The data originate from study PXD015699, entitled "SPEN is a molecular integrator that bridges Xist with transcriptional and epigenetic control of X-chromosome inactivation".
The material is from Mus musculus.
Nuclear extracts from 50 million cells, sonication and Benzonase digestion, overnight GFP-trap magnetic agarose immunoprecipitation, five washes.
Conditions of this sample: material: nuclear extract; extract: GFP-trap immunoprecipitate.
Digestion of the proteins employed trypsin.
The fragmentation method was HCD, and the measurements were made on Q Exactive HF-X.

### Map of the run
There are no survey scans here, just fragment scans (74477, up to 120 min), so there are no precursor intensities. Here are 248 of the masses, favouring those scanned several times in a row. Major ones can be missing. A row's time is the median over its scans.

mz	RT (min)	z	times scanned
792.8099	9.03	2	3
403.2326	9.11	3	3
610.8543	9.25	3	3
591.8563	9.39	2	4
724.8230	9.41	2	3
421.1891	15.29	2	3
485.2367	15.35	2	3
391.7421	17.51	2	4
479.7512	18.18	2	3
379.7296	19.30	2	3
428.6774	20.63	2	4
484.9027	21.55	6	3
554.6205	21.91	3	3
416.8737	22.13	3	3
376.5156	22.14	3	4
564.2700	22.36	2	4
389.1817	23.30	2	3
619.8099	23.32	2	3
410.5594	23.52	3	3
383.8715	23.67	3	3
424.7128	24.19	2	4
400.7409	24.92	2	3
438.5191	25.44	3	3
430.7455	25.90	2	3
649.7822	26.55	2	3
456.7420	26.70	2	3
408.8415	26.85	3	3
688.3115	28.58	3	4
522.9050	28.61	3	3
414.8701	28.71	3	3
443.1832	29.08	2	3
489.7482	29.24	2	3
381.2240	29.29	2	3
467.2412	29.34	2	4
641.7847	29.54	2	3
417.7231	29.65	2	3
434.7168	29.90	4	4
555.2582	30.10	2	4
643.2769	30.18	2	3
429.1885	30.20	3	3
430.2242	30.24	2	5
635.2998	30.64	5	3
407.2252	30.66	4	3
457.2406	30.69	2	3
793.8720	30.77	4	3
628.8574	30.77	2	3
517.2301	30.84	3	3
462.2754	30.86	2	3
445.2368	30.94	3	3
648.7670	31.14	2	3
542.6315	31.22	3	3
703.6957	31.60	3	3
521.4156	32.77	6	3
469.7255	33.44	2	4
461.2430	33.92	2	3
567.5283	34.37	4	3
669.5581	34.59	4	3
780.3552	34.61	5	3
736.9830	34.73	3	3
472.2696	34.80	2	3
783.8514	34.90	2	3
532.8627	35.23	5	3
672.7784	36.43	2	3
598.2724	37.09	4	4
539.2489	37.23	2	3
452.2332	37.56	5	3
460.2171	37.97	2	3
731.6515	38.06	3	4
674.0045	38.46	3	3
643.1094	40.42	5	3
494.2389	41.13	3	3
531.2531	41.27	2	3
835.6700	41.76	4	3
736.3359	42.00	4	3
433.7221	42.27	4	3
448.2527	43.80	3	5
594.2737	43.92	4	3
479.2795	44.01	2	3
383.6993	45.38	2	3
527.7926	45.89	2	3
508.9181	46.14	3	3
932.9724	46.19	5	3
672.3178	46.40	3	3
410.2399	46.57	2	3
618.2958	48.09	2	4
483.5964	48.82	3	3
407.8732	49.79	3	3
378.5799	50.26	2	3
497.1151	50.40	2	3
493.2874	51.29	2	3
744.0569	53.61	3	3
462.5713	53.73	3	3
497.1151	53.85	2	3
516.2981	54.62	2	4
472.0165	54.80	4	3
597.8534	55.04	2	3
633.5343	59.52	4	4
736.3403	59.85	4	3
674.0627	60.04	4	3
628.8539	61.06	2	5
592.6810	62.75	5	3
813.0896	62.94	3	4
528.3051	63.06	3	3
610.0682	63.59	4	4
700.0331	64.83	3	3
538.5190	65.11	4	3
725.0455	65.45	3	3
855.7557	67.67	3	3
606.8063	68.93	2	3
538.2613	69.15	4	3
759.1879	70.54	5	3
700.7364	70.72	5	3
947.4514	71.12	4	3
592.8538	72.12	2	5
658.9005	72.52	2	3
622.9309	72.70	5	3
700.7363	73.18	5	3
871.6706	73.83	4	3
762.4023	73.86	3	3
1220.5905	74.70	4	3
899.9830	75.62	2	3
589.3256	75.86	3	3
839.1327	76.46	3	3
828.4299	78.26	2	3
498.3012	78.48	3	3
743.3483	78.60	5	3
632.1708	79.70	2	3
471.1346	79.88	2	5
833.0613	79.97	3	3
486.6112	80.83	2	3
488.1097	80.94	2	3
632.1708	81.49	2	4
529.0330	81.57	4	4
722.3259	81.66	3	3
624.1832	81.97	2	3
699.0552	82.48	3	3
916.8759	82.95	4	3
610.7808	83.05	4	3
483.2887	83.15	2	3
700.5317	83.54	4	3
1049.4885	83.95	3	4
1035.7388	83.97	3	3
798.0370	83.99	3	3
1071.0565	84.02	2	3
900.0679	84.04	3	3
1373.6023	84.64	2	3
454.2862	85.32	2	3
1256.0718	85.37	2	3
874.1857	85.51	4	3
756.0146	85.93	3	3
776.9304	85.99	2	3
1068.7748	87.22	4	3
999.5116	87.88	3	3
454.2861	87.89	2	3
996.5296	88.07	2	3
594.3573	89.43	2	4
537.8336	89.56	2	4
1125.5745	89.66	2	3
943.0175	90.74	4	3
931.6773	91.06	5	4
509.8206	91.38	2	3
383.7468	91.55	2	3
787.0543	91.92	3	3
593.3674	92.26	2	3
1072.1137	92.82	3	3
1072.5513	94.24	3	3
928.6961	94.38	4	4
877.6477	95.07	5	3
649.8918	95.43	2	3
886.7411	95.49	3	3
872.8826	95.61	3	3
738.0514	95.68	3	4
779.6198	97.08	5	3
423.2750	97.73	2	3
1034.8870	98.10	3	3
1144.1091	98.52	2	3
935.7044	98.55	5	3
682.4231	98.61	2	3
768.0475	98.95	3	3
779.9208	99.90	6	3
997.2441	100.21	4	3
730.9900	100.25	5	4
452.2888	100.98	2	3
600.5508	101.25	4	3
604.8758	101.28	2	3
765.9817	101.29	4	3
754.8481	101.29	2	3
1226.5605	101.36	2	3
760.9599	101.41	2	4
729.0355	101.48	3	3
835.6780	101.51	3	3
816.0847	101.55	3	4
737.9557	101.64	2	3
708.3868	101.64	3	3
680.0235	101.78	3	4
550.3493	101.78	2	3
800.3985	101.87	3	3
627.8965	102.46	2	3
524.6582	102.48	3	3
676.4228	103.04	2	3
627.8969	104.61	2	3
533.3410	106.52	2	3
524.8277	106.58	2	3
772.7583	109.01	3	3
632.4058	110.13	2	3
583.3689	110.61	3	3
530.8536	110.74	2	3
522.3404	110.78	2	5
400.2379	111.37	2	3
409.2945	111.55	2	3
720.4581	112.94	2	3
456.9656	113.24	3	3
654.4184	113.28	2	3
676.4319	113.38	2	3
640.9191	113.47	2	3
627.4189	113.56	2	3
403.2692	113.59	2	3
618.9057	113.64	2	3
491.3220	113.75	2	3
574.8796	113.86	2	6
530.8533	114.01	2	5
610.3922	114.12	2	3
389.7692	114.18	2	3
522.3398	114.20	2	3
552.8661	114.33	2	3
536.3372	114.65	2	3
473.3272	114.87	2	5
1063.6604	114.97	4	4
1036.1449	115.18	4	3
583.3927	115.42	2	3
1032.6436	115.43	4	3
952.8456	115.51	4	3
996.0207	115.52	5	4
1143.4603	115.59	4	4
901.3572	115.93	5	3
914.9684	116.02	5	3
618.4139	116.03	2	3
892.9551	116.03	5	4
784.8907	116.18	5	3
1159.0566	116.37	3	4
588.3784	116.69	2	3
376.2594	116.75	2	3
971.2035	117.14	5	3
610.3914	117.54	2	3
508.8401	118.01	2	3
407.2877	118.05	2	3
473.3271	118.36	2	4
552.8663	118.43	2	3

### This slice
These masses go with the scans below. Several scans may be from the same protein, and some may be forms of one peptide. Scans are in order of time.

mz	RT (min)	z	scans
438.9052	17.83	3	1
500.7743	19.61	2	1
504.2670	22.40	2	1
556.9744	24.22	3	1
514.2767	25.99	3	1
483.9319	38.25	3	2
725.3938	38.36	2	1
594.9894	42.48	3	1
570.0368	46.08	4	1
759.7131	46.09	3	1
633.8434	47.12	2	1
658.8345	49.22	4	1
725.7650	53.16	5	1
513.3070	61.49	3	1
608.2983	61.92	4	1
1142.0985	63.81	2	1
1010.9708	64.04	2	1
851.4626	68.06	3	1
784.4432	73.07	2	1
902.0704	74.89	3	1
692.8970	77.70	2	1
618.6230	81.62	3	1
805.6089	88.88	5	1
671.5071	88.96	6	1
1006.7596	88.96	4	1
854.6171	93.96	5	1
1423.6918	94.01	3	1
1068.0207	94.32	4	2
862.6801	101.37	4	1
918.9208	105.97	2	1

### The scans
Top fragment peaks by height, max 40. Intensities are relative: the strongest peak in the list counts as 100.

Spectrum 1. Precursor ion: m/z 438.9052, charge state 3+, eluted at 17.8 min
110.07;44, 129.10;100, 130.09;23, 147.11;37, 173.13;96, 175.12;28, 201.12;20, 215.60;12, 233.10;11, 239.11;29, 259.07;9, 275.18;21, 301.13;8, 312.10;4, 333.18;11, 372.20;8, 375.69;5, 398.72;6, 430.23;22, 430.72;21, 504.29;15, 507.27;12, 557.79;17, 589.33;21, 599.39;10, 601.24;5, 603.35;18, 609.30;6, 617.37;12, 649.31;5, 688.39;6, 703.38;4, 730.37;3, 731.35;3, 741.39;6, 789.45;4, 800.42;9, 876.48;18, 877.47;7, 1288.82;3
Peaks accounted for:
- y1 +K, 147.11
- y3 +GE, 333.18
- y6 +GAK, 589.33
- y7 +V, 688.39
- y8 +T, 789.45
- y9 +S, 876.48
- y10²⁺ +H, 507.27
- y11²⁺ +T, 557.79
- y11³⁺, 372.20
- b2 +SI, 201.12
- y1-H2O, 129.10
- y1-NH3, 130.09
- y9-NH3²⁺, 430.23
- b6-H2O, 609.30
- a2, 173.13
- int(TH), 239.11
- imm(H), 110.07
First choice: SITHSTVGAKGEK
Confidence: secure, 99%
Protein: Histone-lysine N-methyltransferase EHMT1 (Ehmt1, Q5DW34)

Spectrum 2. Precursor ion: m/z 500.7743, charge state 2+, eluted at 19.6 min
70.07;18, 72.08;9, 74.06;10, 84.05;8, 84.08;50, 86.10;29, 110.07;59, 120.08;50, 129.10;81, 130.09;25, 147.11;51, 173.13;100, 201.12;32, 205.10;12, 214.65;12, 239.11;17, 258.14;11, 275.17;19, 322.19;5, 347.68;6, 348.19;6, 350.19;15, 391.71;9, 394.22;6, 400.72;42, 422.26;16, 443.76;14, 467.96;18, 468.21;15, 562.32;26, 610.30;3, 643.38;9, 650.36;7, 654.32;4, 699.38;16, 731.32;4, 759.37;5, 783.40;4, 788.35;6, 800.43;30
Against scan 1, this peptide measures about 314.16 Da lighter. The peaks in common include scan 1's b2 and y1. Shifted by that mass, divided by the ion's charge: scan 1's y6 to 275.17 (y3 here), y9 to 562.32 (y6 here), y11²⁺ to 400.72 (y8²⁺ here).
Peaks accounted for:
- y1 +K, 147.11
- y3 +GA, 275.17
- y6 +STV, 562.32
- y7 +H, 699.38
- y8 +T, 800.43
- y8²⁺, 400.72
- b2 +SI, 201.12
- b8, 783.40
- y1-H2O, 129.10
- y1-NH3, 130.09
- y3-NH3, 258.14
- y8-H2O²⁺, 391.71
- a2, 173.13
- int(TH), 239.11
- imm(V), 72.08
- imm(T), 74.06
- imm(K-NH3), 84.08
- imm(L/I), 86.10
- imm(H), 110.07
First choice: SITHSTVGAK
Confidence: secure, 99%
Protein: Histone-lysine N-methyltransferase EHMT1 (Ehmt1, Q5DW34)

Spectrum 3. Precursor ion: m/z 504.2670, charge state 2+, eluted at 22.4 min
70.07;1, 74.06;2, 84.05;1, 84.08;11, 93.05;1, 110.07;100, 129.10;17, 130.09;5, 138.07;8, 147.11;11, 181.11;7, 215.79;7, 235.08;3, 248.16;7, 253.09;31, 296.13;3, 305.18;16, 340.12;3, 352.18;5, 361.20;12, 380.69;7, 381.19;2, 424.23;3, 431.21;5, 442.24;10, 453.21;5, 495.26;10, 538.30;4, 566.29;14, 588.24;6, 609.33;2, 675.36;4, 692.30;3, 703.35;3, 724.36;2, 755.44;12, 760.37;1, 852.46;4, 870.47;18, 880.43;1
Peaks accounted for:
- y1 +K, 147.11
- y2 +T, 248.16
- y3 +G, 305.18
- y4 +H, 442.24
- y7 +SLL, 755.44
- y8 +D, 870.47
- b2 +HD, 253.09
- b3 +S, 340.12
- b4 +L, 453.21
- b5 +L, 566.29
- b6 +H, 703.35
- b6²⁺, 352.18
- b7 +G, 760.37
- b7²⁺, 380.69
- b8²⁺ +T, 431.21
- y1-H2O, 129.10
- y1-NH3, 130.09
- y4-H2O, 424.23
- y5-NH3, 538.30
- y8-H2O, 852.46
- b2-H2O, 235.08
- a6, 675.36
- precursor-H2O²⁺, 495.26
- int(HGT), 296.13
- imm(T), 74.06
- imm(K-NH3), 84.08
- imm(H), 110.07
First choice: HDSLLHGTK
Confidence: secure, 99%
Protein: DNA replication licensing factor MCM3 (Mcm3, P25206)

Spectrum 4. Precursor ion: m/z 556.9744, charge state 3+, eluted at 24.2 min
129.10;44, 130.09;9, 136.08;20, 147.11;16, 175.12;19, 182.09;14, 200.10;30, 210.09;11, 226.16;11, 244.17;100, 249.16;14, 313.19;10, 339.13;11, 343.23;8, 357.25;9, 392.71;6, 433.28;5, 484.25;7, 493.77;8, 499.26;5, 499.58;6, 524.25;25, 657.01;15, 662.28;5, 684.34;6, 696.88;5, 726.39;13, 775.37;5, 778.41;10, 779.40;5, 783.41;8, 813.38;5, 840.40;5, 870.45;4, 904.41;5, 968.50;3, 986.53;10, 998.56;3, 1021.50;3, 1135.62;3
Peaks accounted for:
- y1 +K, 147.11
- y4 +GTK, 433.28
- y9, 998.56
- y10 +H, 1135.62
- y12²⁺ +EK, 696.88
- y13²⁺ +Y, 778.41
- y1-H2O, 129.10
- y1-NH3, 130.09
- b8-H2O, 968.50
- a2, 249.16
- imm(Y), 136.08
First choice: IYEKHDSLLHGTKK
Confidence: probable, 90%
Protein: DNA replication licensing factor MCM3 (Mcm3, P25206)

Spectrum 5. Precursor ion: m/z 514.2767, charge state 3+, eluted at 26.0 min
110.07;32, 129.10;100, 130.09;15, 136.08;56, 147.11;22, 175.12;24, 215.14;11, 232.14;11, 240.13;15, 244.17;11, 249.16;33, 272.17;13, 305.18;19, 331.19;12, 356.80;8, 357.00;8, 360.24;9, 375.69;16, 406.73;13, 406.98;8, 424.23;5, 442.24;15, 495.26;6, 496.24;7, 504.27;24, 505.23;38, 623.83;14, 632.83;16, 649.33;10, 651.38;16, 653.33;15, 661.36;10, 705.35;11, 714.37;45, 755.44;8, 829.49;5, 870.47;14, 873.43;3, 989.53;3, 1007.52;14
Compared with scan 4, the neutral mass is about 128.09 Da lighter. Shared peaks include that scan's y1. Moved by the same mass, divided by the ion's charge: that scan's y4 to 305.18 (y3 here), y9 to 870.47 (y8 here), y10 to 1007.52 (y9 here), y12²⁺ to 632.83 (y11²⁺ here), y13²⁺ to 714.37 (y12²⁺ here).
Peaks accounted for:
- y1 +K, 147.11
- y3 +GT, 305.18
- y4 +H, 442.24
- y7 +SLL, 755.44
- y8 +D, 870.47
- y9 +H, 1007.52
- y9²⁺, 504.27
- y11²⁺ +EK, 632.83
- y12²⁺ +Y, 714.37
- y1-H2O, 129.10
- y1-NH3, 130.09
- y4-H2O, 424.23
- y6-NH3, 651.38
- y9-H2O²⁺, 495.26
- y11-H2O²⁺, 623.83
- y12-H2O²⁺, 705.35
- a2, 249.16
- imm(H), 110.07
- imm(Y), 136.08
First choice: IYEKHDSLLHGTK
Confidence: secure, 99%
Protein: DNA replication licensing factor MCM3 (Mcm3, P25206)

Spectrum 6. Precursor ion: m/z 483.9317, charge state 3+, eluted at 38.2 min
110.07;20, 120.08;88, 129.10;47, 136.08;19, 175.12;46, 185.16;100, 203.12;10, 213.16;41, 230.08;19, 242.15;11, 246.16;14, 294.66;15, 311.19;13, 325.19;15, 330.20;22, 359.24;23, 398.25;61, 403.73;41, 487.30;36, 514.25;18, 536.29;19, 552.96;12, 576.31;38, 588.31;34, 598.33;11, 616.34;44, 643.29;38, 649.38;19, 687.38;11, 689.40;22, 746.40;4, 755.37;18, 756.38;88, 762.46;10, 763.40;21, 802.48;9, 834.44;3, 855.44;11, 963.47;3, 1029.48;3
Peaks accounted for:
- y1 +R, 175.12
- y2 +A, 246.16
- y3 +L, 359.24
- y4 +Q, 487.30
- y5 +E, 616.34
- y6 +F, 763.40
- b5, 588.31
- b5²⁺, 294.66
- b6 +V, 687.38
- b7 +F, 834.44
- y5-H2O, 598.33
- imm(F), 120.08
First choice: TRSKDVFEQLAR
Confidence: secure, 99%
Protein: DNA replication licensing factor MCM3 (Mcm3, P25206)
Apparently also in the isolation window: LRHEILLSQSVR (3+, m/z 484.29): b4 536.29, y5 576.31, b5 649.38, y6 689.40, b6 762.46, y7 802.48

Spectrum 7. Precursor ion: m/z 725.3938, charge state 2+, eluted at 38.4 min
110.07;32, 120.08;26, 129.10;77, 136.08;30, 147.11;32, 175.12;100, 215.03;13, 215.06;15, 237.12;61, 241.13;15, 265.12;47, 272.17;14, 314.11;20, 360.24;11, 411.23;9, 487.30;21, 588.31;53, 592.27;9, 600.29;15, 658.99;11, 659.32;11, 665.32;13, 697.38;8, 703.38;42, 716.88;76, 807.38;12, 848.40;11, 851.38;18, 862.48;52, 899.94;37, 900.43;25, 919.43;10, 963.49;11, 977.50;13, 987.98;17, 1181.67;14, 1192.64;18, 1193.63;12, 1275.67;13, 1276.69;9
Same neutral mass as scan 6, in a different charge state and at about the same time. Recurring here: that scan's b5, y1 and y4.
Peaks accounted for:
- y1 +R, 175.12
- y4 +QLA, 487.30
- y7 +VFE, 862.48
- y8 +D, 977.50
- y10 +SK, 1192.64
- b5, 588.31
- b8 +VFE, 963.49
- b11 +QLA, 1275.67
- b2-NH3, 241.13
- precursor-NH3²⁺, 716.88
- imm(F), 120.08
First choice: TRSKDVFEQLAR
Confidence: probable, 90%
Protein: DNA replication licensing factor MCM3 (Mcm3, P25206)

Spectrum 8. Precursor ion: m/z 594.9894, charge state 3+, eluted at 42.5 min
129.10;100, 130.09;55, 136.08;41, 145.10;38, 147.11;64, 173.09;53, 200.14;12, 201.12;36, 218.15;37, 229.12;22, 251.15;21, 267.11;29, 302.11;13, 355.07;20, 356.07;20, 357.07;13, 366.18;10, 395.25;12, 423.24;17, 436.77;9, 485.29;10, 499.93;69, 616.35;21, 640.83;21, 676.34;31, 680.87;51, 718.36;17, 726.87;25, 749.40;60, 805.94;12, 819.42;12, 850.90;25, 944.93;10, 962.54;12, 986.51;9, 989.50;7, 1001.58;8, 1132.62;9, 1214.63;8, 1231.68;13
Peaks accounted for:
- y1 +K, 147.11
- y2 +A, 218.15
- y8²⁺, 436.77
- y9 +E, 1001.58
- y10 +M, 1132.62
- y11 +V, 1231.68
- y11²⁺, 616.35
- y12²⁺ +E, 680.87
- y13²⁺ +H, 749.40
- y13³⁺, 499.93
- y14²⁺ +I, 805.94
- b2 +TA, 173.09
- b4 +IH, 423.24
- b12²⁺, 676.34
- b13²⁺ +T, 726.87
- y1-H2O, 129.10
- y1-NH3, 130.09
- y2-H2O, 200.14
- y2-NH3, 201.12
- a2, 145.10
- int(EV), 229.12
- int(IH), 251.15
- int(HE), 267.11
- int(HEV), 366.18
First choice: TAIHEVMEQGRVTIAK
Confidence: secure, 99%
Protein: DNA replication licensing factor MCM3 (Mcm3, P25206)

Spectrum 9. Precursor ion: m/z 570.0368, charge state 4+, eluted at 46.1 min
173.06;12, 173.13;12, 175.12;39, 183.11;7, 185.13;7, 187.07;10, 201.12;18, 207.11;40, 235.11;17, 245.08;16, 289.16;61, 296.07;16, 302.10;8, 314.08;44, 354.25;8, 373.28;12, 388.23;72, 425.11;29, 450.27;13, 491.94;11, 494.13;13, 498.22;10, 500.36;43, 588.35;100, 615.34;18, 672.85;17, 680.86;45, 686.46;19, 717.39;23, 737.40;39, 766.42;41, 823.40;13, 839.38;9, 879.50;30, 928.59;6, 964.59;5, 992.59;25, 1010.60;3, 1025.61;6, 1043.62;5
Peaks accounted for:
- y4, 500.36
- y6 +SV, 686.46
- y8 +EI, 928.59
- y9 +D, 1043.62
- y11²⁺ +GE, 615.34
- y12²⁺ +D, 672.85
- y15²⁺ +GDE, 823.40
- b2 +VT, 201.12
- y9-H2O, 1025.61
- b2-H2O, 183.11
- a2, 173.13
First choice: VTFQGVGDEDGEDEISVPKKK
Confidence: probable, 90%
Protein: CD2 antigen cytoplasmic tail-binding protein 2 (Cd2bp2, Q9CWK3)

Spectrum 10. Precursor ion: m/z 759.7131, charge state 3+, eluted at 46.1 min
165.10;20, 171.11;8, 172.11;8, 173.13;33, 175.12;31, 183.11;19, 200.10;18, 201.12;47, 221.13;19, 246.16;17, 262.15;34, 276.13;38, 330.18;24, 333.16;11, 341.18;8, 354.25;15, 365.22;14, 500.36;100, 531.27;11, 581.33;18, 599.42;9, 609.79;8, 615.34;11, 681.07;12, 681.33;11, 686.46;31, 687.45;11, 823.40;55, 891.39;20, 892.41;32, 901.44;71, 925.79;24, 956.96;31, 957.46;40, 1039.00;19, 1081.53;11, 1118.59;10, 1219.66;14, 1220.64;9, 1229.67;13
Same neutral mass as scan 9, at another charge and at about the same time. Recurring here: that scan's b2, y4, y6, y11²⁺ and y15²⁺.
Peaks accounted for:
- y4, 500.36
- y5 +V, 599.42
- y6 +S, 686.46
- y11, 1229.67
- y11²⁺, 615.34
- y15²⁺, 823.40
- y17²⁺ +GV, 901.44
- y19²⁺ +FQ, 1039.00
- b2 +VT, 201.12
- y18-NH3²⁺, 956.96
- b2-H2O, 183.11
- b3-H2O, 330.18
- a2, 173.13
- int(FQ), 276.13
- int(FQG), 333.16
- int(PKK), 354.25
- y18-NH3²⁺ iso1, 957.46
First choice: VTFQGVGDEDGEDEISVPKKK
Confidence: probable, 90%
Protein: CD2 antigen cytoplasmic tail-binding protein 2 (Cd2bp2, Q9CWK3)

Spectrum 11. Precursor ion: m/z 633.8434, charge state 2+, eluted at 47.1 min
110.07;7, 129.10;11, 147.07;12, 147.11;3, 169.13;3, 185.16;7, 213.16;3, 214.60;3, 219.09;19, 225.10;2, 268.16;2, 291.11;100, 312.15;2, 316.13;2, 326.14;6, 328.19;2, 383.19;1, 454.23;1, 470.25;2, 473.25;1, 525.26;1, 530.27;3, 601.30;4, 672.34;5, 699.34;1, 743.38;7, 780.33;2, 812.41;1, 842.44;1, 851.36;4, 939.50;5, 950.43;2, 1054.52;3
Peaks accounted for:
- y5, 473.25
- y6 +G, 530.27
- y7 +A, 601.30
- y8 +A, 672.34
- y9 +A, 743.38
- y10 +V, 842.44
- y11 +P, 939.50
- y11²⁺, 470.25
- y12 +D, 1054.52
- b2 +LV, 213.16
- b3 +D, 328.19
- a2, 185.16
First choice: LVDPVAAAGGPGSR
Confidence: secure, 99%
Protein: CD2 antigen cytoplasmic tail-binding protein 2 (Cd2bp2, Q9CWK3)

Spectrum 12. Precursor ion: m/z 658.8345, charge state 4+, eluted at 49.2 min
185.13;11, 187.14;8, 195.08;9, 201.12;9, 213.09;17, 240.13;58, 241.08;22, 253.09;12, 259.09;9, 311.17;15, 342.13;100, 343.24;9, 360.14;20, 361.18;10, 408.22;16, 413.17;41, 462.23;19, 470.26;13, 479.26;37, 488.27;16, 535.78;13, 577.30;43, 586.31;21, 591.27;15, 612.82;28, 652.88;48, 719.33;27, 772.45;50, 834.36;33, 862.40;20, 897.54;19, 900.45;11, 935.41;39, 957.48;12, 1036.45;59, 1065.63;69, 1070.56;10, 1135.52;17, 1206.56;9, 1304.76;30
Peaks accounted for:
- y3 +GER, 361.18
- y4 +T, 462.23
- y5 +E, 591.27
- y6 +Q, 719.33
- y7 +D, 834.36
- y8 +T, 935.41
- y9 +T, 1036.45
- y10 +V, 1135.52
- y11 +A, 1206.56
- b2 +AI, 185.13
First choice: AIPTTGRGSSGVGLTAAVTTDQETGER
Confidence: probable, 90%
Protein: DNA replication licensing factor MCM3 (Mcm3, P25206)

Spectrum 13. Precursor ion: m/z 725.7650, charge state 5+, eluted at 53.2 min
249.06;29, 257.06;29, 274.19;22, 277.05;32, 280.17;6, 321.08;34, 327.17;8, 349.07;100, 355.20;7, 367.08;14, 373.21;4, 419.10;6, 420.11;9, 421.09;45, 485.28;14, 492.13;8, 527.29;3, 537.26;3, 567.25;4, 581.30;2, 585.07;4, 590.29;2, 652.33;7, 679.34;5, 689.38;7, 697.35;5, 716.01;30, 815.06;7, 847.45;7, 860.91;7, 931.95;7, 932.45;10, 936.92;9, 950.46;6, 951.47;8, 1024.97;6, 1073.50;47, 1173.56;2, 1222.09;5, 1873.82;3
Peaks accounted for:
- y2 +VR, 274.19
- y18²⁺, 931.95
- y20²⁺ +GE, 1024.97
- y21²⁺ +P, 1073.50
- y21³⁺, 716.01
- y23²⁺ +TV, 1173.56
- y24²⁺ +P, 1222.09
- y24³⁺, 815.06
- b4, 373.21
- b4-H2O, 355.20
- int(PQT), 327.17
- int(PTVPGE), 581.30
- y18²⁺ iso1, 932.45
First choice: TLSALPQTPTTAPTVPGEGSADTEDRKPTASGTDVR
Confidence: uncertain, 60%
Protein: Histone-lysine N-methyltransferase EHMT1 (Ehmt1, Q5DW34), if the peptide is right

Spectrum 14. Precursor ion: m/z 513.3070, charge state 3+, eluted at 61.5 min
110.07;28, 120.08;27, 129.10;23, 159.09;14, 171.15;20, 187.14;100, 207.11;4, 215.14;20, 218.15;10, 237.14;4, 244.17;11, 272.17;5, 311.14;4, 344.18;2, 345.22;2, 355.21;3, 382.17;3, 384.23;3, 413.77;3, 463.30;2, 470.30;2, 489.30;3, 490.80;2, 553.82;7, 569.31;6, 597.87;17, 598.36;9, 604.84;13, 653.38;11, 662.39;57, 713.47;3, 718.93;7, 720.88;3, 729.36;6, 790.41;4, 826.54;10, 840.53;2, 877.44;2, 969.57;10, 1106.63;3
Peaks accounted for:
- y2 +AK, 218.15
- y3 +H, 355.21
- y9²⁺, 490.80
- y11²⁺ +TL, 597.87
- y12²⁺ +E, 662.39
- y13²⁺ +L, 718.93
- b2 +TL, 215.14
- b3 +E, 344.18
- y1-H2O, 129.10
- b6-H2O, 653.38
- a2, 187.14
- imm(H), 110.07
First choice: TLETLIRLATAHAK
Confidence: probable, 90%
Protein: DNA replication licensing factor MCM3 (Mcm3, P25206)

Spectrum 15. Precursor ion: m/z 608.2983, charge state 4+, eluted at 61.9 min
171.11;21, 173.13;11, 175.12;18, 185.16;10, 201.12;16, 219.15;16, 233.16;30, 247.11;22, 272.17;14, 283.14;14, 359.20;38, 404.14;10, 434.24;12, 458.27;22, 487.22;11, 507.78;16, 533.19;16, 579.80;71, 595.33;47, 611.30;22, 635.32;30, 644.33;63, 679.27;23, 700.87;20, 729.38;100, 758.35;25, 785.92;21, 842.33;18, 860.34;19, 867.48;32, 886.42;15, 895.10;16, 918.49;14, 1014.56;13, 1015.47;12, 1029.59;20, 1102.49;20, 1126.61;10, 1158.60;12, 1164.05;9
Peaks accounted for:
- y1 +R, 175.12
- y2 +P, 272.17
- y3 +S, 359.20
- y4 +V, 458.27
- y5 +H, 595.33
- y8 +GSK, 867.48
- y8²⁺, 434.24
- y9 +F, 1014.56
- y9²⁺, 507.78
- y11 +GS, 1158.60
- y11²⁺, 579.80
- y12²⁺ +E, 644.33
- y13²⁺ +L, 700.87
- y14²⁺ +G, 729.38
- y15²⁺ +I, 785.92
- b6, 860.34
- y12-H2O²⁺, 635.32
- b3-NH3, 404.14
- b4-NH3, 533.19
- b5-H2O, 679.27
- b6-H2O, 842.33
- int(IG), 171.11
First choice: QYEEFYIGLEGSFGSKHVSPR
Confidence: secure, 99%
Protein: DNA replication licensing factor MCM3 (Mcm3, P25206)

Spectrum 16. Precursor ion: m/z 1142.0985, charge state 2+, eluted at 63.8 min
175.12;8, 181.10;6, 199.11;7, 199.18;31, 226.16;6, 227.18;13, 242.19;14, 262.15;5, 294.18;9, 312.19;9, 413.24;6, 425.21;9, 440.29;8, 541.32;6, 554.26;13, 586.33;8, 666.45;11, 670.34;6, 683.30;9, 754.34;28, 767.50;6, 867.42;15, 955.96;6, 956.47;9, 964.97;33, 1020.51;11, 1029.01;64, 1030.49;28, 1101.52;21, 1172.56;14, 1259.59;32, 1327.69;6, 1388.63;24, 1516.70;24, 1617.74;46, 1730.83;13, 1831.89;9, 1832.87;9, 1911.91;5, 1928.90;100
Peaks accounted for:
- y1 +R, 175.12
- y2 +S, 262.15
- y3 +Y, 425.21
- y4 +E, 554.26
- y5 +E, 683.30
- y6 +A, 754.34
- y7 +I, 867.42
- y8 +Y, 1030.49
- y9 +A, 1101.52
- y10 +A, 1172.56
- y11 +S, 1259.59
- y12 +E, 1388.63
- y13 +Q, 1516.70
- y14 +T, 1617.74
- y15 +L, 1730.83
- y17²⁺ +PT, 964.97
- y18²⁺ +K, 1029.01
- b2 +II, 227.18
- b6, 666.45
- b7 +T, 767.50
- y17-NH3, 1911.91
- y17-H2O²⁺, 955.96
- y18-NH3²⁺, 1020.51
- a2, 199.18
- int(PT-H2O), 181.10
- int(PT), 199.11
- int(KP), 226.16
- int(IK), 242.19
- int(PTL-H2O), 294.18
- int(PTL), 312.19
- int(PTLT), 413.24
- int(IKPT), 440.29
- int(PTLTQE), 670.34
- y17-H2O²⁺ iso1, 956.47
First choice: IIKPTLTQESAAYIAEEYSR
Confidence: secure, 99%
Protein: DNA replication licensing factor MCM3 (Mcm3, P25206)

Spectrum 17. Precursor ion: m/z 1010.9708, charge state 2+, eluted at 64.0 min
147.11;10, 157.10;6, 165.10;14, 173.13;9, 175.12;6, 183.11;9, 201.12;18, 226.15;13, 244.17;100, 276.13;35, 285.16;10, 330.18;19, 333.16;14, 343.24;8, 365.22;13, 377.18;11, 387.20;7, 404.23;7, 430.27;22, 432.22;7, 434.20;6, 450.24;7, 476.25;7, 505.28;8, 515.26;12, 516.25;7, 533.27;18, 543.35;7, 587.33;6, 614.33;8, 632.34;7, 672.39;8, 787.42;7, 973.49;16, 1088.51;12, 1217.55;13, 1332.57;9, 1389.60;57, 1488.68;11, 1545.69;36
Relative to scan 10, the neutral mass is about 256.19 Da lighter. The peaks in common include scan 10's b2. Shifted by that mass: scan 10's y4 to 244.17 (y2 here), y5 to 343.24 (y3 here), y6 to 430.27 (y4 here), y11 to 973.49 (y9 here).
Peaks accounted for:
- y1 +K, 147.11
- y2 +P, 244.17
- y3 +V, 343.24
- y4 +S, 430.27
- y5 +I, 543.35
- y6 +E, 672.39
- y7 +D, 787.42
- y9 +GE, 973.49
- y10 +D, 1088.51
- y11 +E, 1217.55
- y12 +D, 1332.57
- y13 +G, 1389.60
- y14 +V, 1488.68
- y15 +G, 1545.69
- b2 +VT, 201.12
- b4 +FQ, 476.25
- b5 +G, 533.27
- b6 +V, 632.34
- y2-H2O, 226.15
- b2-H2O, 183.11
- b3-H2O, 330.18
- b5-H2O, 515.26
- b6-H2O, 614.33
- a2, 173.13
- a5, 505.28
- int(GV), 157.10
- int(FQ), 276.13
- int(QGV), 285.16
- int(FQG), 333.16
- int(TFQ), 377.18
- int(FQGV), 432.22
- int(TFQG), 434.20
First choice: VTFQGVGDEDGEDEISVPK
Confidence: secure, 99%
Protein: CD2 antigen cytoplasmic tail-binding protein 2 (Cd2bp2, Q9CWK3)

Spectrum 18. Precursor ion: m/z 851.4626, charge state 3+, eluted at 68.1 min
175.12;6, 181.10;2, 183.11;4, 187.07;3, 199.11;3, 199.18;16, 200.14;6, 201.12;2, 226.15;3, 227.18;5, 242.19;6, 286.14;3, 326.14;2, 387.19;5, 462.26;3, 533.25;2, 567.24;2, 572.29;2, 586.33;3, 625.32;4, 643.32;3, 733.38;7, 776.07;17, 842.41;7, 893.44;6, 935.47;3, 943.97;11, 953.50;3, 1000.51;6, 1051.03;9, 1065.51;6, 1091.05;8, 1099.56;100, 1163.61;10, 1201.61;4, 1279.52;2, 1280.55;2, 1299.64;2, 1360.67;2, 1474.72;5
Relative to scan 16, the neutral mass is about 269.18 Da heavier. Recurring here: scan 16's b2 and y1. Shifted by that mass, divided by the ion's charge: that scan's y17²⁺ to 1099.56 (y19²⁺ here), y18²⁺ to 1163.61 (y20²⁺ here).
Peaks accounted for:
- y1 +R, 175.12
- y15²⁺, 893.44
- y16²⁺ +T, 943.97
- y17²⁺ +L, 1000.51
- y18²⁺ +T, 1051.03
- y19²⁺ +P, 1099.56
- y19³⁺, 733.38
- y20²⁺ +K, 1163.61
- y20³⁺, 776.07
- b2 +II, 227.18
- y7-NH3, 935.47
- y19-NH3²⁺, 1091.05
- a2, 199.18
- int(PT-H2O), 181.10
- int(PT), 199.11
- int(KP), 226.15
- int(IK), 242.19
First choice: IIKPTLTQESAAYIAEEYSRLR
Confidence: probable, 90%
Protein: DNA replication licensing factor MCM3 (Mcm3, P25206)

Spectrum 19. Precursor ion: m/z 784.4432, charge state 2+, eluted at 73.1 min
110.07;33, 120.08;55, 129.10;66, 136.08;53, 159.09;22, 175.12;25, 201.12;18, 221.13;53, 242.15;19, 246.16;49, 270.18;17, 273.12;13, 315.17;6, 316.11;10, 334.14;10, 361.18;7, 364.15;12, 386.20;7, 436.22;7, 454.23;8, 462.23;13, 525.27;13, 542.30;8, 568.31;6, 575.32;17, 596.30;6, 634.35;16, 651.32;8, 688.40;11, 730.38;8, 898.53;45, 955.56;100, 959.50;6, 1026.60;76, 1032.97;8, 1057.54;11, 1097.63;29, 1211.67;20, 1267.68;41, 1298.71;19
Peaks accounted for:
- y1 +R, 175.12
- y2 +A, 246.16
- y3 +D, 361.18
- y4 +T, 462.23
- y5 +L, 575.32
- y6 +L, 688.40
- y8 +PL, 898.53
- y9 +G, 955.56
- y10 +A, 1026.60
- y11 +A, 1097.63
- y12 +N, 1211.67
- y13 +S, 1298.71
- b3 +GVL, 270.18
- b5-NH3, 454.23
- b6-NH3, 525.27
- b7-NH3, 596.30
- a2, 129.10
- int(LS), 201.12
- int(SNA), 273.12
- int(LSN), 315.17
- int(LSNA), 386.20
First choice: GVLSNAAGPLLLTDAR
Confidence: secure, 99%
Protein: Peroxisomal leader peptide-processing protease (Tysnd1, Q9DBA6)

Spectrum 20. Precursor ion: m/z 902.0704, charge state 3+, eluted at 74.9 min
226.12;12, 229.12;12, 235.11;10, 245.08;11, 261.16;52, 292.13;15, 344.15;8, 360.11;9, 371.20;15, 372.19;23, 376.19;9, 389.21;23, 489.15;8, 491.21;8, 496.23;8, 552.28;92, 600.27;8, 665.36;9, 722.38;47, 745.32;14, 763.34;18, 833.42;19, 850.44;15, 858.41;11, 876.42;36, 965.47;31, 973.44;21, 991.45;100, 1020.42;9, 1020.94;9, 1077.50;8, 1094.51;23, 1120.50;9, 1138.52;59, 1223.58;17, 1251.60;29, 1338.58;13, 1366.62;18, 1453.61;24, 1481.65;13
Peaks accounted for:
- y2 +NK, 261.16
- y3 +Q, 389.21
- y4 +Y, 552.28
- y5 +I, 665.36
- y6 +G, 722.38
- y7 +Q, 850.44
- y8 +D, 965.47
- y9 +E, 1094.51
- y11 +DE, 1338.58
- y12 +D, 1453.61
- b5, 600.27
- b6 +Y, 763.34
- b7 +L, 876.42
- b8 +D, 991.45
- b8²⁺, 496.23
- b9 +F, 1138.52
- b10 +L, 1251.60
- b11 +D, 1366.62
- b12 +D, 1481.65
- b17²⁺, 1020.42
- y3-H2O, 371.20
- y3-NH3, 372.19
- y7-NH3, 833.42
- b5-NH3²⁺, 292.13
- b6-H2O, 745.32
- b7-H2O, 858.41
- b8-H2O, 973.44
- b9-H2O, 1120.50
- int(LD), 229.12
- int(DE), 245.08
- int(LDD), 344.15
- int(DDE), 360.11
- int(LDF), 376.19
- int(DDEE), 489.15
- int(DFLD), 491.21
First choice: EAQRDYLDFLDDEEDQGIYQNK
Confidence: secure, 99%
Protein: DNA replication licensing factor MCM3 (Mcm3, P25206)

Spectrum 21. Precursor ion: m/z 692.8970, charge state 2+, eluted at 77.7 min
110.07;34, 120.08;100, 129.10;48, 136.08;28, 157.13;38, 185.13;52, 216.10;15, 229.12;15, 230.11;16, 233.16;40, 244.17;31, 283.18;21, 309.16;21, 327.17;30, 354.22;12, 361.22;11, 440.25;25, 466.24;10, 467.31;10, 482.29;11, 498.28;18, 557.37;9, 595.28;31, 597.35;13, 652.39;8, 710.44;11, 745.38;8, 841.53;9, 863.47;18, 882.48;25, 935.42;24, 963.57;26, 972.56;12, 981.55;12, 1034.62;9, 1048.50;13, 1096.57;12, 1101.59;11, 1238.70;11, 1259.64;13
Peaks accounted for:
- y2 +PK, 244.17
- y5 +SLL, 557.37
- y8 +NGI, 841.53
- y9 +M, 972.56
- y10 +E, 1101.59
- b2 +AL, 185.13
- b12, 1238.70
- y1-H2O, 129.10
- y7-NH3, 710.44
- a2, 157.13
First choice: ALVEMNGISLLPK
Confidence: secure, 99%
Protein: General transcription factor II-I repeat domain-containing protein 1 (Gtf2ird1, Q9JI57)

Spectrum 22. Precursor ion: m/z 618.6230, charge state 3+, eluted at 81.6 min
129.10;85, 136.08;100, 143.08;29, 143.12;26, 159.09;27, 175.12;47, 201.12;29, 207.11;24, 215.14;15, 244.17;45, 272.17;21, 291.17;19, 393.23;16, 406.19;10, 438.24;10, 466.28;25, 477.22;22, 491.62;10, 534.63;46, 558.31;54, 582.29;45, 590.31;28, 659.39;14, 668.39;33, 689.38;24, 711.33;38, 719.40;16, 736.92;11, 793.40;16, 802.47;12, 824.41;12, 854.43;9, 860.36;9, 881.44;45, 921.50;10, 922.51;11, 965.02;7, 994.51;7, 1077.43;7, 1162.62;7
Relative to scan 15, this peptide measures about 576.32 Da lighter. The peaks in common include that scan's b6. Shifted by that mass: that scan's y8 to 291.17 (y3 here), y9 to 438.24 (y4 here), y11 to 582.29 (y6 here).
Peaks accounted for:
- y3 +GSK, 291.17
- y4 +F, 438.24
- y6 +GS, 582.29
- y7 +E, 711.33
- y8 +L, 824.41
- y9 +G, 881.44
- y10 +I, 994.51
- b6, 860.36
- y1-H2O, 129.10
- imm(Y), 136.08
First choice: QYEEFYIGLEGSFGSK
Confidence: probable, 90%
Protein: DNA replication licensing factor MCM3 (Mcm3, P25206)

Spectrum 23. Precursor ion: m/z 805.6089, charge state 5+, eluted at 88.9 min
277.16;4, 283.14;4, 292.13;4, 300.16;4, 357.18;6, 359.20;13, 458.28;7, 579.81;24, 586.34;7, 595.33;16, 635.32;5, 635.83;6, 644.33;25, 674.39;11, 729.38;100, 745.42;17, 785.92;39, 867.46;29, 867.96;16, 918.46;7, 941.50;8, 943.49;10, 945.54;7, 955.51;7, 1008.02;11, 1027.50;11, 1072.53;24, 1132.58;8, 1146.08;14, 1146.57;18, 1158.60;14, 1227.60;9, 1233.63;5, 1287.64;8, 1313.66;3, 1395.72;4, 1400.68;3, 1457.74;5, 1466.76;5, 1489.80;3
Against scan 15, the neutral mass is about 1593.84 Da heavier. Shared peaks include scan 15's y3, y4, y5, y11, y11²⁺, y12²⁺, y14²⁺ and y15²⁺.
Peaks accounted for:
- y3 +SPR, 359.20
- y4 +V, 458.28
- y5 +H, 595.33
- y11, 1158.60
- y11²⁺, 579.81
- y12 +E, 1287.64
- y12²⁺, 644.33
- y14 +GL, 1457.74
- y14²⁺, 729.38
- y15²⁺ +I, 785.92
- b6, 674.39
- b7 +A, 745.42
- b9 +SI, 945.54
- b13, 1395.72
- b14 +A, 1466.76
- b17²⁺ +KQY, 943.49
- b18²⁺ +E, 1008.02
- b19²⁺ +E, 1072.53
- b20²⁺ +F, 1146.08
- b21²⁺ +Y, 1227.60
- y12-H2O²⁺, 635.32
- int(YI), 277.16
- int(QY), 292.13
- int(IDA), 300.16
- int(GLEG), 357.18
- y12-H2O²⁺ iso1, 635.83
First choice: ALKDFVASIDATYAKQYEEFYIGLEGSFGSKHVSPR
Confidence: probable, 90%
Protein: DNA replication licensing factor MCM3 (Mcm3, P25206)

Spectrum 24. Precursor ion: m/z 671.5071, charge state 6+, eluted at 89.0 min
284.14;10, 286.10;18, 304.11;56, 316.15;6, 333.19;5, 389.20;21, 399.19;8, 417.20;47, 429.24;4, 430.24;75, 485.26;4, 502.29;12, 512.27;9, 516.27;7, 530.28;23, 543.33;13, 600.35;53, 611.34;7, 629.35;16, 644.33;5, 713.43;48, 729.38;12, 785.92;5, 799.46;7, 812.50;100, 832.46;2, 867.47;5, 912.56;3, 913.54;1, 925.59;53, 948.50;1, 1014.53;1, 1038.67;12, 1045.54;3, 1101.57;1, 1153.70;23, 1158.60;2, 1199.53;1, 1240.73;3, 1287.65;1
The same neutral mass as scan 23, in a different charge state and at about the same time. Recurring here: scan 23's y11, y12, y12²⁺, y14²⁺ and y15²⁺.
Peaks accounted for:
- y10, 1101.57
- y11 +G, 1158.60
- y12 +E, 1287.65
- y12²⁺, 644.33
- y14²⁺ +GL, 729.38
- y15²⁺ +I, 785.92
- b8, 832.46
First choice: ALKDFVASIDATYAKQYEEFYIGLEGSFGSKHVSPR
Confidence: uncertain, 60%
Protein: DNA replication licensing factor MCM3 (Mcm3, P25206), if the peptide is right
Apparently also in the isolation window: TSDLIVLGLPWK (2+, m/z 671.39): b3 304.11, y2 333.19, b4 417.20, y3 430.24, b5 530.28, y4 543.33, y5 600.35, b6 629.35, y6 713.43, b8 799.46, y7 812.50, y8 925.59, y9 1038.67, y10 1153.70, y11 1240.73

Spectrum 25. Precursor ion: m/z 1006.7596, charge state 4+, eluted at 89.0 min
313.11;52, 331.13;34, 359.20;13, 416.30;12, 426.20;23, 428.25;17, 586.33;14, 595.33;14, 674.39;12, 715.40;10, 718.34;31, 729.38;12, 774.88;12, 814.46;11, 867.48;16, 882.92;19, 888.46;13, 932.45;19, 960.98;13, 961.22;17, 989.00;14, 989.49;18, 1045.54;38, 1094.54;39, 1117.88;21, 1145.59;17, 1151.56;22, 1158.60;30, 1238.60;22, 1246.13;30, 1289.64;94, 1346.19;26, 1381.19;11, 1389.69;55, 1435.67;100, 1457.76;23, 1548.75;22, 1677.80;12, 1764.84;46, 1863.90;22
The same neutral mass as scan 23, in a different charge state and at about the same time. The peaks in common include scan 23's b6, y3, y5, y11, y14 and y14²⁺.
Peaks accounted for:
- y3 +SPR, 359.20
- y5 +HV, 595.33
- y8 +GSK, 867.48
- y11 +GSF, 1158.60
- y14 +GLE, 1457.76
- y14²⁺, 729.38
- y20²⁺, 1151.56
- y35⁴⁺, 989.00
- b4, 428.25
- b6 +FV, 674.39
First choice: ALKDFVASIDATYAKQYEEFYIGLEGSFGSKHVSPR
Confidence: uncertain, 60%
Protein: DNA replication licensing factor MCM3 (Mcm3, P25206), if the peptide is right

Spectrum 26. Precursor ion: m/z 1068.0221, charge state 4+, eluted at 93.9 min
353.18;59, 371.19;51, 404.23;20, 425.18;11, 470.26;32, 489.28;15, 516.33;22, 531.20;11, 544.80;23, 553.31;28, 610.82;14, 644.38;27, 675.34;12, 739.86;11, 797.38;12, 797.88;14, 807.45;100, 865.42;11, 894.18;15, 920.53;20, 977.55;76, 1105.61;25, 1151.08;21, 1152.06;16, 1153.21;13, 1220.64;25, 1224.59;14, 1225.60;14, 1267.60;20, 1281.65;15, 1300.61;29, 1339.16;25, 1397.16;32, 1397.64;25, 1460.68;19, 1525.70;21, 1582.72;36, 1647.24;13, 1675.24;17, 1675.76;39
Peaks accounted for:
- y4, 516.33
- y5 +Q, 644.38
- y6 +Y, 807.45
- y6²⁺, 404.23
- y7 +I, 920.53
- y8 +G, 977.55
- y8²⁺, 489.28
- y9 +Q, 1105.61
- y9²⁺, 553.31
- y10 +D, 1220.64
- y10²⁺, 610.82
- y11²⁺ +E, 675.34
- y12²⁺ +E, 739.86
- y13²⁺ +D, 797.38
- b4, 371.19
- b5 +V, 470.26
- b20²⁺, 1151.08
- b21²⁺ +F, 1224.59
- b25²⁺, 1460.68
- b27²⁺ +ED, 1582.72
- y9-NH3²⁺, 544.80
- b4-H2O, 353.18
- y13²⁺ iso1, 797.88
First choice: (+42.01)-AGTVVLDDVELREAQRDYLDFLDDEEDQGIYQNKVR
Confidence: probable, 90%
Protein: DNA replication licensing factor MCM3 (Mcm3, P25206)

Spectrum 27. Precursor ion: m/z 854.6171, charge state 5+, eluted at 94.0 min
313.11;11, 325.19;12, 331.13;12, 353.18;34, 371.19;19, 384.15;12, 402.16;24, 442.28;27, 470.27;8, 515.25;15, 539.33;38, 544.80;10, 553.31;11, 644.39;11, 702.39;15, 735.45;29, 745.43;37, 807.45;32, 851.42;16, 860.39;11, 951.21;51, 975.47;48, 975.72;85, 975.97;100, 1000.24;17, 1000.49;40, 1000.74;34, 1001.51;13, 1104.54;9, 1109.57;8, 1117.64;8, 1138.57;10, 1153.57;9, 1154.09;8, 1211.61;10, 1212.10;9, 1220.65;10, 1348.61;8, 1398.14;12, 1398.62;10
Same neutral mass as scan 26, at another charge and at about the same time. Shared peaks include that scan's b4, b5, y5, y6, y9²⁺ and y10.
Peaks accounted for:
- y5, 644.39
- y6 +Y, 807.45
- y9²⁺ +QGI, 553.31
- y10 +D, 1220.65
- b4, 371.19
- b5 +V, 470.27
- y9-NH3²⁺, 544.80
- y16-H2O²⁺, 975.97
- b4-H2O, 353.18
First choice: (+42.01)-AGTVVLDDVELREAQRDYLDFLDDEEDQGIYQNKVR
Confidence: uncertain, 60%
Protein: DNA replication licensing factor MCM3 (Mcm3, P25206), if the peptide is right

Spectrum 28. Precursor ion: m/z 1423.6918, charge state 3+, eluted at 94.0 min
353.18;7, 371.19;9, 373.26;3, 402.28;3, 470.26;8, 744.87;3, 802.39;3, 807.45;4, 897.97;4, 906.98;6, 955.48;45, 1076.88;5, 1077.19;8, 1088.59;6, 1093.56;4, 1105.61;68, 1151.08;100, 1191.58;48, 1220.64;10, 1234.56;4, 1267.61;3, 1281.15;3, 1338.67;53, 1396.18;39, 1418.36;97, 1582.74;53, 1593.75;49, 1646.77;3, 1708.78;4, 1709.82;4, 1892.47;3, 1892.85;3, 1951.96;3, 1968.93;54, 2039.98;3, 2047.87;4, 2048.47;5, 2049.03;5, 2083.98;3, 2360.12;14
The same neutral mass as scan 26, in a different charge state and at about the same time. Recurring here: scan 26's b4, b5, b20²⁺, b27²⁺, y6, y9 and y10.
Peaks accounted for:
- y3 +KVR, 402.28
- y6 +YQN, 807.45
- y9 +QGI, 1105.61
- y10 +D, 1220.64
- y13 +DEE, 1593.75
- y14 +D, 1708.78
- y16 +FL, 1968.93
- y17 +D, 2083.98
- y19 +YL, 2360.12
- b4, 371.19
- b5 +V, 470.26
- b16²⁺, 897.97
- b17²⁺ +D, 955.48
- b19²⁺ +YL, 1093.56
- b20²⁺ +D, 1151.08
- b22²⁺ +FL, 1281.15
- b23²⁺ +D, 1338.67
- b24²⁺ +D, 1396.18
- b27²⁺ +EED, 1582.74
- b28²⁺ +Q, 1646.77
- y9-NH3, 1088.59
- b4-H2O, 353.18
First choice: (+42.01)-AGTVVLDDVELREAQRDYLDFLDDEEDQGIYQNKVR
Confidence: probable, 90%
Protein: DNA replication licensing factor MCM3 (Mcm3, P25206)

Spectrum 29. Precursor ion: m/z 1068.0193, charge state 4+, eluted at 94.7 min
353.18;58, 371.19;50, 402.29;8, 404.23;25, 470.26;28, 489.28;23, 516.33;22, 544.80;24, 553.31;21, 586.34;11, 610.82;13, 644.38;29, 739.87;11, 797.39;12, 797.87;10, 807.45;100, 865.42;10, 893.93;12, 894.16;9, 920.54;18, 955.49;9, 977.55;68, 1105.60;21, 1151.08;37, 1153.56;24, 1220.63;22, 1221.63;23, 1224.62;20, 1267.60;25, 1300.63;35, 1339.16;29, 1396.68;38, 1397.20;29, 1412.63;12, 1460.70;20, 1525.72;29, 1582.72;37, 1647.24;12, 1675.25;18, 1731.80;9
The same neutral mass as scan 28, in a different charge state. The peaks in common include that scan's b5, b17²⁺, b20²⁺, b27²⁺, y3, y6, y9 and y10.
Peaks accounted for:
- y3 +KVR, 402.29
- y4 +N, 516.33
- y5 +Q, 644.38
- y6 +Y, 807.45
- y6²⁺, 404.23
- y7 +I, 920.54
- y8 +G, 977.55
- y8²⁺, 489.28
- y9 +Q, 1105.60
- y9²⁺, 553.31
- y10 +D, 1220.63
- y10²⁺, 610.82
- y12²⁺ +EE, 739.87
- y13²⁺ +D, 797.39
- b4, 371.19
- b5 +V, 470.26
- b17²⁺, 955.49
- b20²⁺ +YLD, 1151.08
- b21²⁺ +F, 1224.62
- b25²⁺, 1460.70
- b27²⁺ +ED, 1582.72
- b29²⁺ +QG, 1675.25
- b30²⁺ +I, 1731.80
- y9-NH3²⁺, 544.80
- b4-H2O, 353.18
- y10 iso1, 1221.63
First choice: (+42.01)-AGTVVLDDVELREAQRDYLDFLDDEEDQGIYQNKVR
Confidence: probable, 90%
Protein: DNA replication licensing factor MCM3 (Mcm3, P25206)

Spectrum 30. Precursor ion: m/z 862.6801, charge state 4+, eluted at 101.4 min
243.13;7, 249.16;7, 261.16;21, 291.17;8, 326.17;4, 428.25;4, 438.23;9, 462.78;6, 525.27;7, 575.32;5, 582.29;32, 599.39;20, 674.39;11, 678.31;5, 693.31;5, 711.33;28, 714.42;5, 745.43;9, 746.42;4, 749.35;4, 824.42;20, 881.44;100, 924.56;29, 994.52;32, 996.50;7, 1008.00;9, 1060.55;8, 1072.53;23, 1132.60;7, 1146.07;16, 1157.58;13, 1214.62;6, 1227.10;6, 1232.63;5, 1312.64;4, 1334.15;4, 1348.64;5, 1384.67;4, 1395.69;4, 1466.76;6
Compared with scan 23, this peptide measures about 576.32 Da lighter. Shared peaks include scan 23's b6, b7, b14, b18²⁺, b19²⁺ and b20²⁺. Shifted by that mass: scan 23's y11 to 582.29 (y6 here), y12 to 711.33 (y7 here), y14 to 881.44 (y9 here).
Peaks accounted for:
- y3 +GSK, 291.17
- y4 +F, 438.23
- y5 +S, 525.27
- y6 +G, 582.29
- y7 +E, 711.33
- y8 +L, 824.42
- y9 +G, 881.44
- y10 +I, 994.52
- y11 +Y, 1157.58
- b4, 428.25
- b5 +F, 575.32
- b6 +V, 674.39
- b7 +A, 745.43
- b14, 1466.76
- b18²⁺, 1008.00
- b19²⁺ +E, 1072.53
- b20²⁺ +F, 1146.07
- b23²⁺ +YIG, 1312.64
- y7-H2O, 693.31
- int(LE), 243.13
First choice: ALKDFVASIDATYAKQYEEFYIGLEGSFGSK
Confidence: secure, 99%
Protein: DNA replication licensing factor MCM3 (Mcm3, P25206)

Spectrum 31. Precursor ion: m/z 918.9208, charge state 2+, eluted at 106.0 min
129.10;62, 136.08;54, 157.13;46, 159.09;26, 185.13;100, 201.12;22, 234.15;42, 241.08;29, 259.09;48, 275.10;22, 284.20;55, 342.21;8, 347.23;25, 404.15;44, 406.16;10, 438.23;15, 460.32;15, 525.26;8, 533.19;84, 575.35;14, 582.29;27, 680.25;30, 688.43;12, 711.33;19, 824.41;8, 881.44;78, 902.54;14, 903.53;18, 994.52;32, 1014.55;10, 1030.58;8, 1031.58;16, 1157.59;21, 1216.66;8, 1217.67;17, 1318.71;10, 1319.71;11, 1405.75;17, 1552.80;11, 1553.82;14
Relative to scan 22, this peptide measures about 17.02 Da lighter. Recurring here: that scan's y4, y6, y7, y8, y9 and y10.
Peaks accounted for:
- y2 +SK, 234.15
- y4 +FG, 438.23
- y5 +S, 525.26
- y6 +G, 582.29
- y7 +E, 711.33
- y8 +L, 824.41
- y9 +G, 881.44
- y10 +I, 994.52
- y11 +Y, 1157.59
- b2 +(-17.03)-QY, 275.10
- b3 +E, 404.15
- b4 +E, 533.19
- b5 +F, 680.25
- y1-H2O, 129.10
- int(EE-H2O), 241.08
- int(EE), 259.09
- int(IGL), 284.20
- int(EEF), 406.16
- imm(Y), 136.08
First choice: (-17.03)-QYEEFYIGLEGSFGSK
Confidence: secure, 99%
Protein: DNA replication licensing factor MCM3 (Mcm3, P25206)

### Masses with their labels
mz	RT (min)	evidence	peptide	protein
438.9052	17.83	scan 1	SITHSTVGAKGEK	Ehmt1
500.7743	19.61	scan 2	SITHSTVGAK	Ehmt1
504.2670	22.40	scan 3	HDSLLHGTK	Mcm3
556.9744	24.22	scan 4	IYEKHDSLLHGTKK	Mcm3
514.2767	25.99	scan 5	IYEKHDSLLHGTK	Mcm3
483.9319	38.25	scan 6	TRSKDVFEQLAR	Mcm3
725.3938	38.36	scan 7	TRSKDVFEQLAR	Mcm3
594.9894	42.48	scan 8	TAIHEVMEQGRVTIAK	Mcm3
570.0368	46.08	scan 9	VTFQGVGDEDGEDEISVPKKK	Cd2bp2
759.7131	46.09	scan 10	VTFQGVGDEDGEDEISVPKKK	Cd2bp2
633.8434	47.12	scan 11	LVDPVAAAGGPGSR	Cd2bp2
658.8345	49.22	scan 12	AIPTTGRGSSGVGLTAAVTTDQETGER	Mcm3
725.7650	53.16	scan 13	TLSALPQTPTTAPTVPGEGSADTEDRKPTASGTDVR (uncertain)	Ehmt1, if the peptide is right
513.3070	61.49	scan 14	TLETLIRLATAHAK	Mcm3
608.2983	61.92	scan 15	QYEEFYIGLEGSFGSKHVSPR	Mcm3
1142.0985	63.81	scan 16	IIKPTLTQESAAYIAEEYSR	Mcm3
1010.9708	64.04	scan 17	VTFQGVGDEDGEDEISVPK	Cd2bp2
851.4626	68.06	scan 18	IIKPTLTQESAAYIAEEYSRLR	Mcm3
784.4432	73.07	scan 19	GVLSNAAGPLLLTDAR	Tysnd1
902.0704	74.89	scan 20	EAQRDYLDFLDDEEDQGIYQNK	Mcm3
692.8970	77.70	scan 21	ALVEMNGISLLPK	Gtf2ird1
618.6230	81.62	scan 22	QYEEFYIGLEGSFGSK	Mcm3
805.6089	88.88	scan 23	ALKDFVASIDATYAKQYEEFYIGLEGSFGSKHVSPR	Mcm3
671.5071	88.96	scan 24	ALKDFVASIDATYAKQYEEFYIGLEGSFGSKHVSPR (uncertain)	Mcm3, if the peptide is right
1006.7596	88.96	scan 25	ALKDFVASIDATYAKQYEEFYIGLEGSFGSKHVSPR (uncertain)	Mcm3, if the peptide is right
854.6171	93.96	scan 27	(+42.01)-AGTVVLDDVELREAQRDYLDFLDDEEDQGIYQNKVR (uncertain)	Mcm3, if the peptide is right
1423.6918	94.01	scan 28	(+42.01)-AGTVVLDDVELREAQRDYLDFLDDEEDQGIYQNKVR	Mcm3
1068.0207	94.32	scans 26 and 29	(+42.01)-AGTVVLDDVELREAQRDYLDFLDDEEDQGIYQNKVR	Mcm3
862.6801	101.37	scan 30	ALKDFVASIDATYAKQYEEFYIGLEGSFGSK	Mcm3
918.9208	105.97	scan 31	(-17.03)-QYEEFYIGLEGSFGSK	Mcm3

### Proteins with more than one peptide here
- Scans 1 and 2: 2 peptides of Histone-lysine N-methyltransferase EHMT1 (Ehmt1, Q5DW34). These scans cover residues 316-328 of its 1296 residues. Scan 13 may belong here too.
- Scans 3, 4, 5, 6, 7, 8, 12, 14, 15, 16, 18, 20, 22, 23, 26, 28, 29, 30 and 31: 15 peptides of DNA replication licensing factor MCM3 (Mcm3, P25206). These scans cover residues 2-37, 79-114, 290-301, 365-391, 420-435, 544-557, 577-598 and 617-630 of its 812 residues. Scans 24, 25 and 27 may belong here too.
- Scans 9, 10, 11 and 17: 3 peptides of CD2 antigen cytoplasmic tail-binding protein 2 (Cd2bp2, Q9CWK3). These scans cover residues 6-40 of its 342 residues.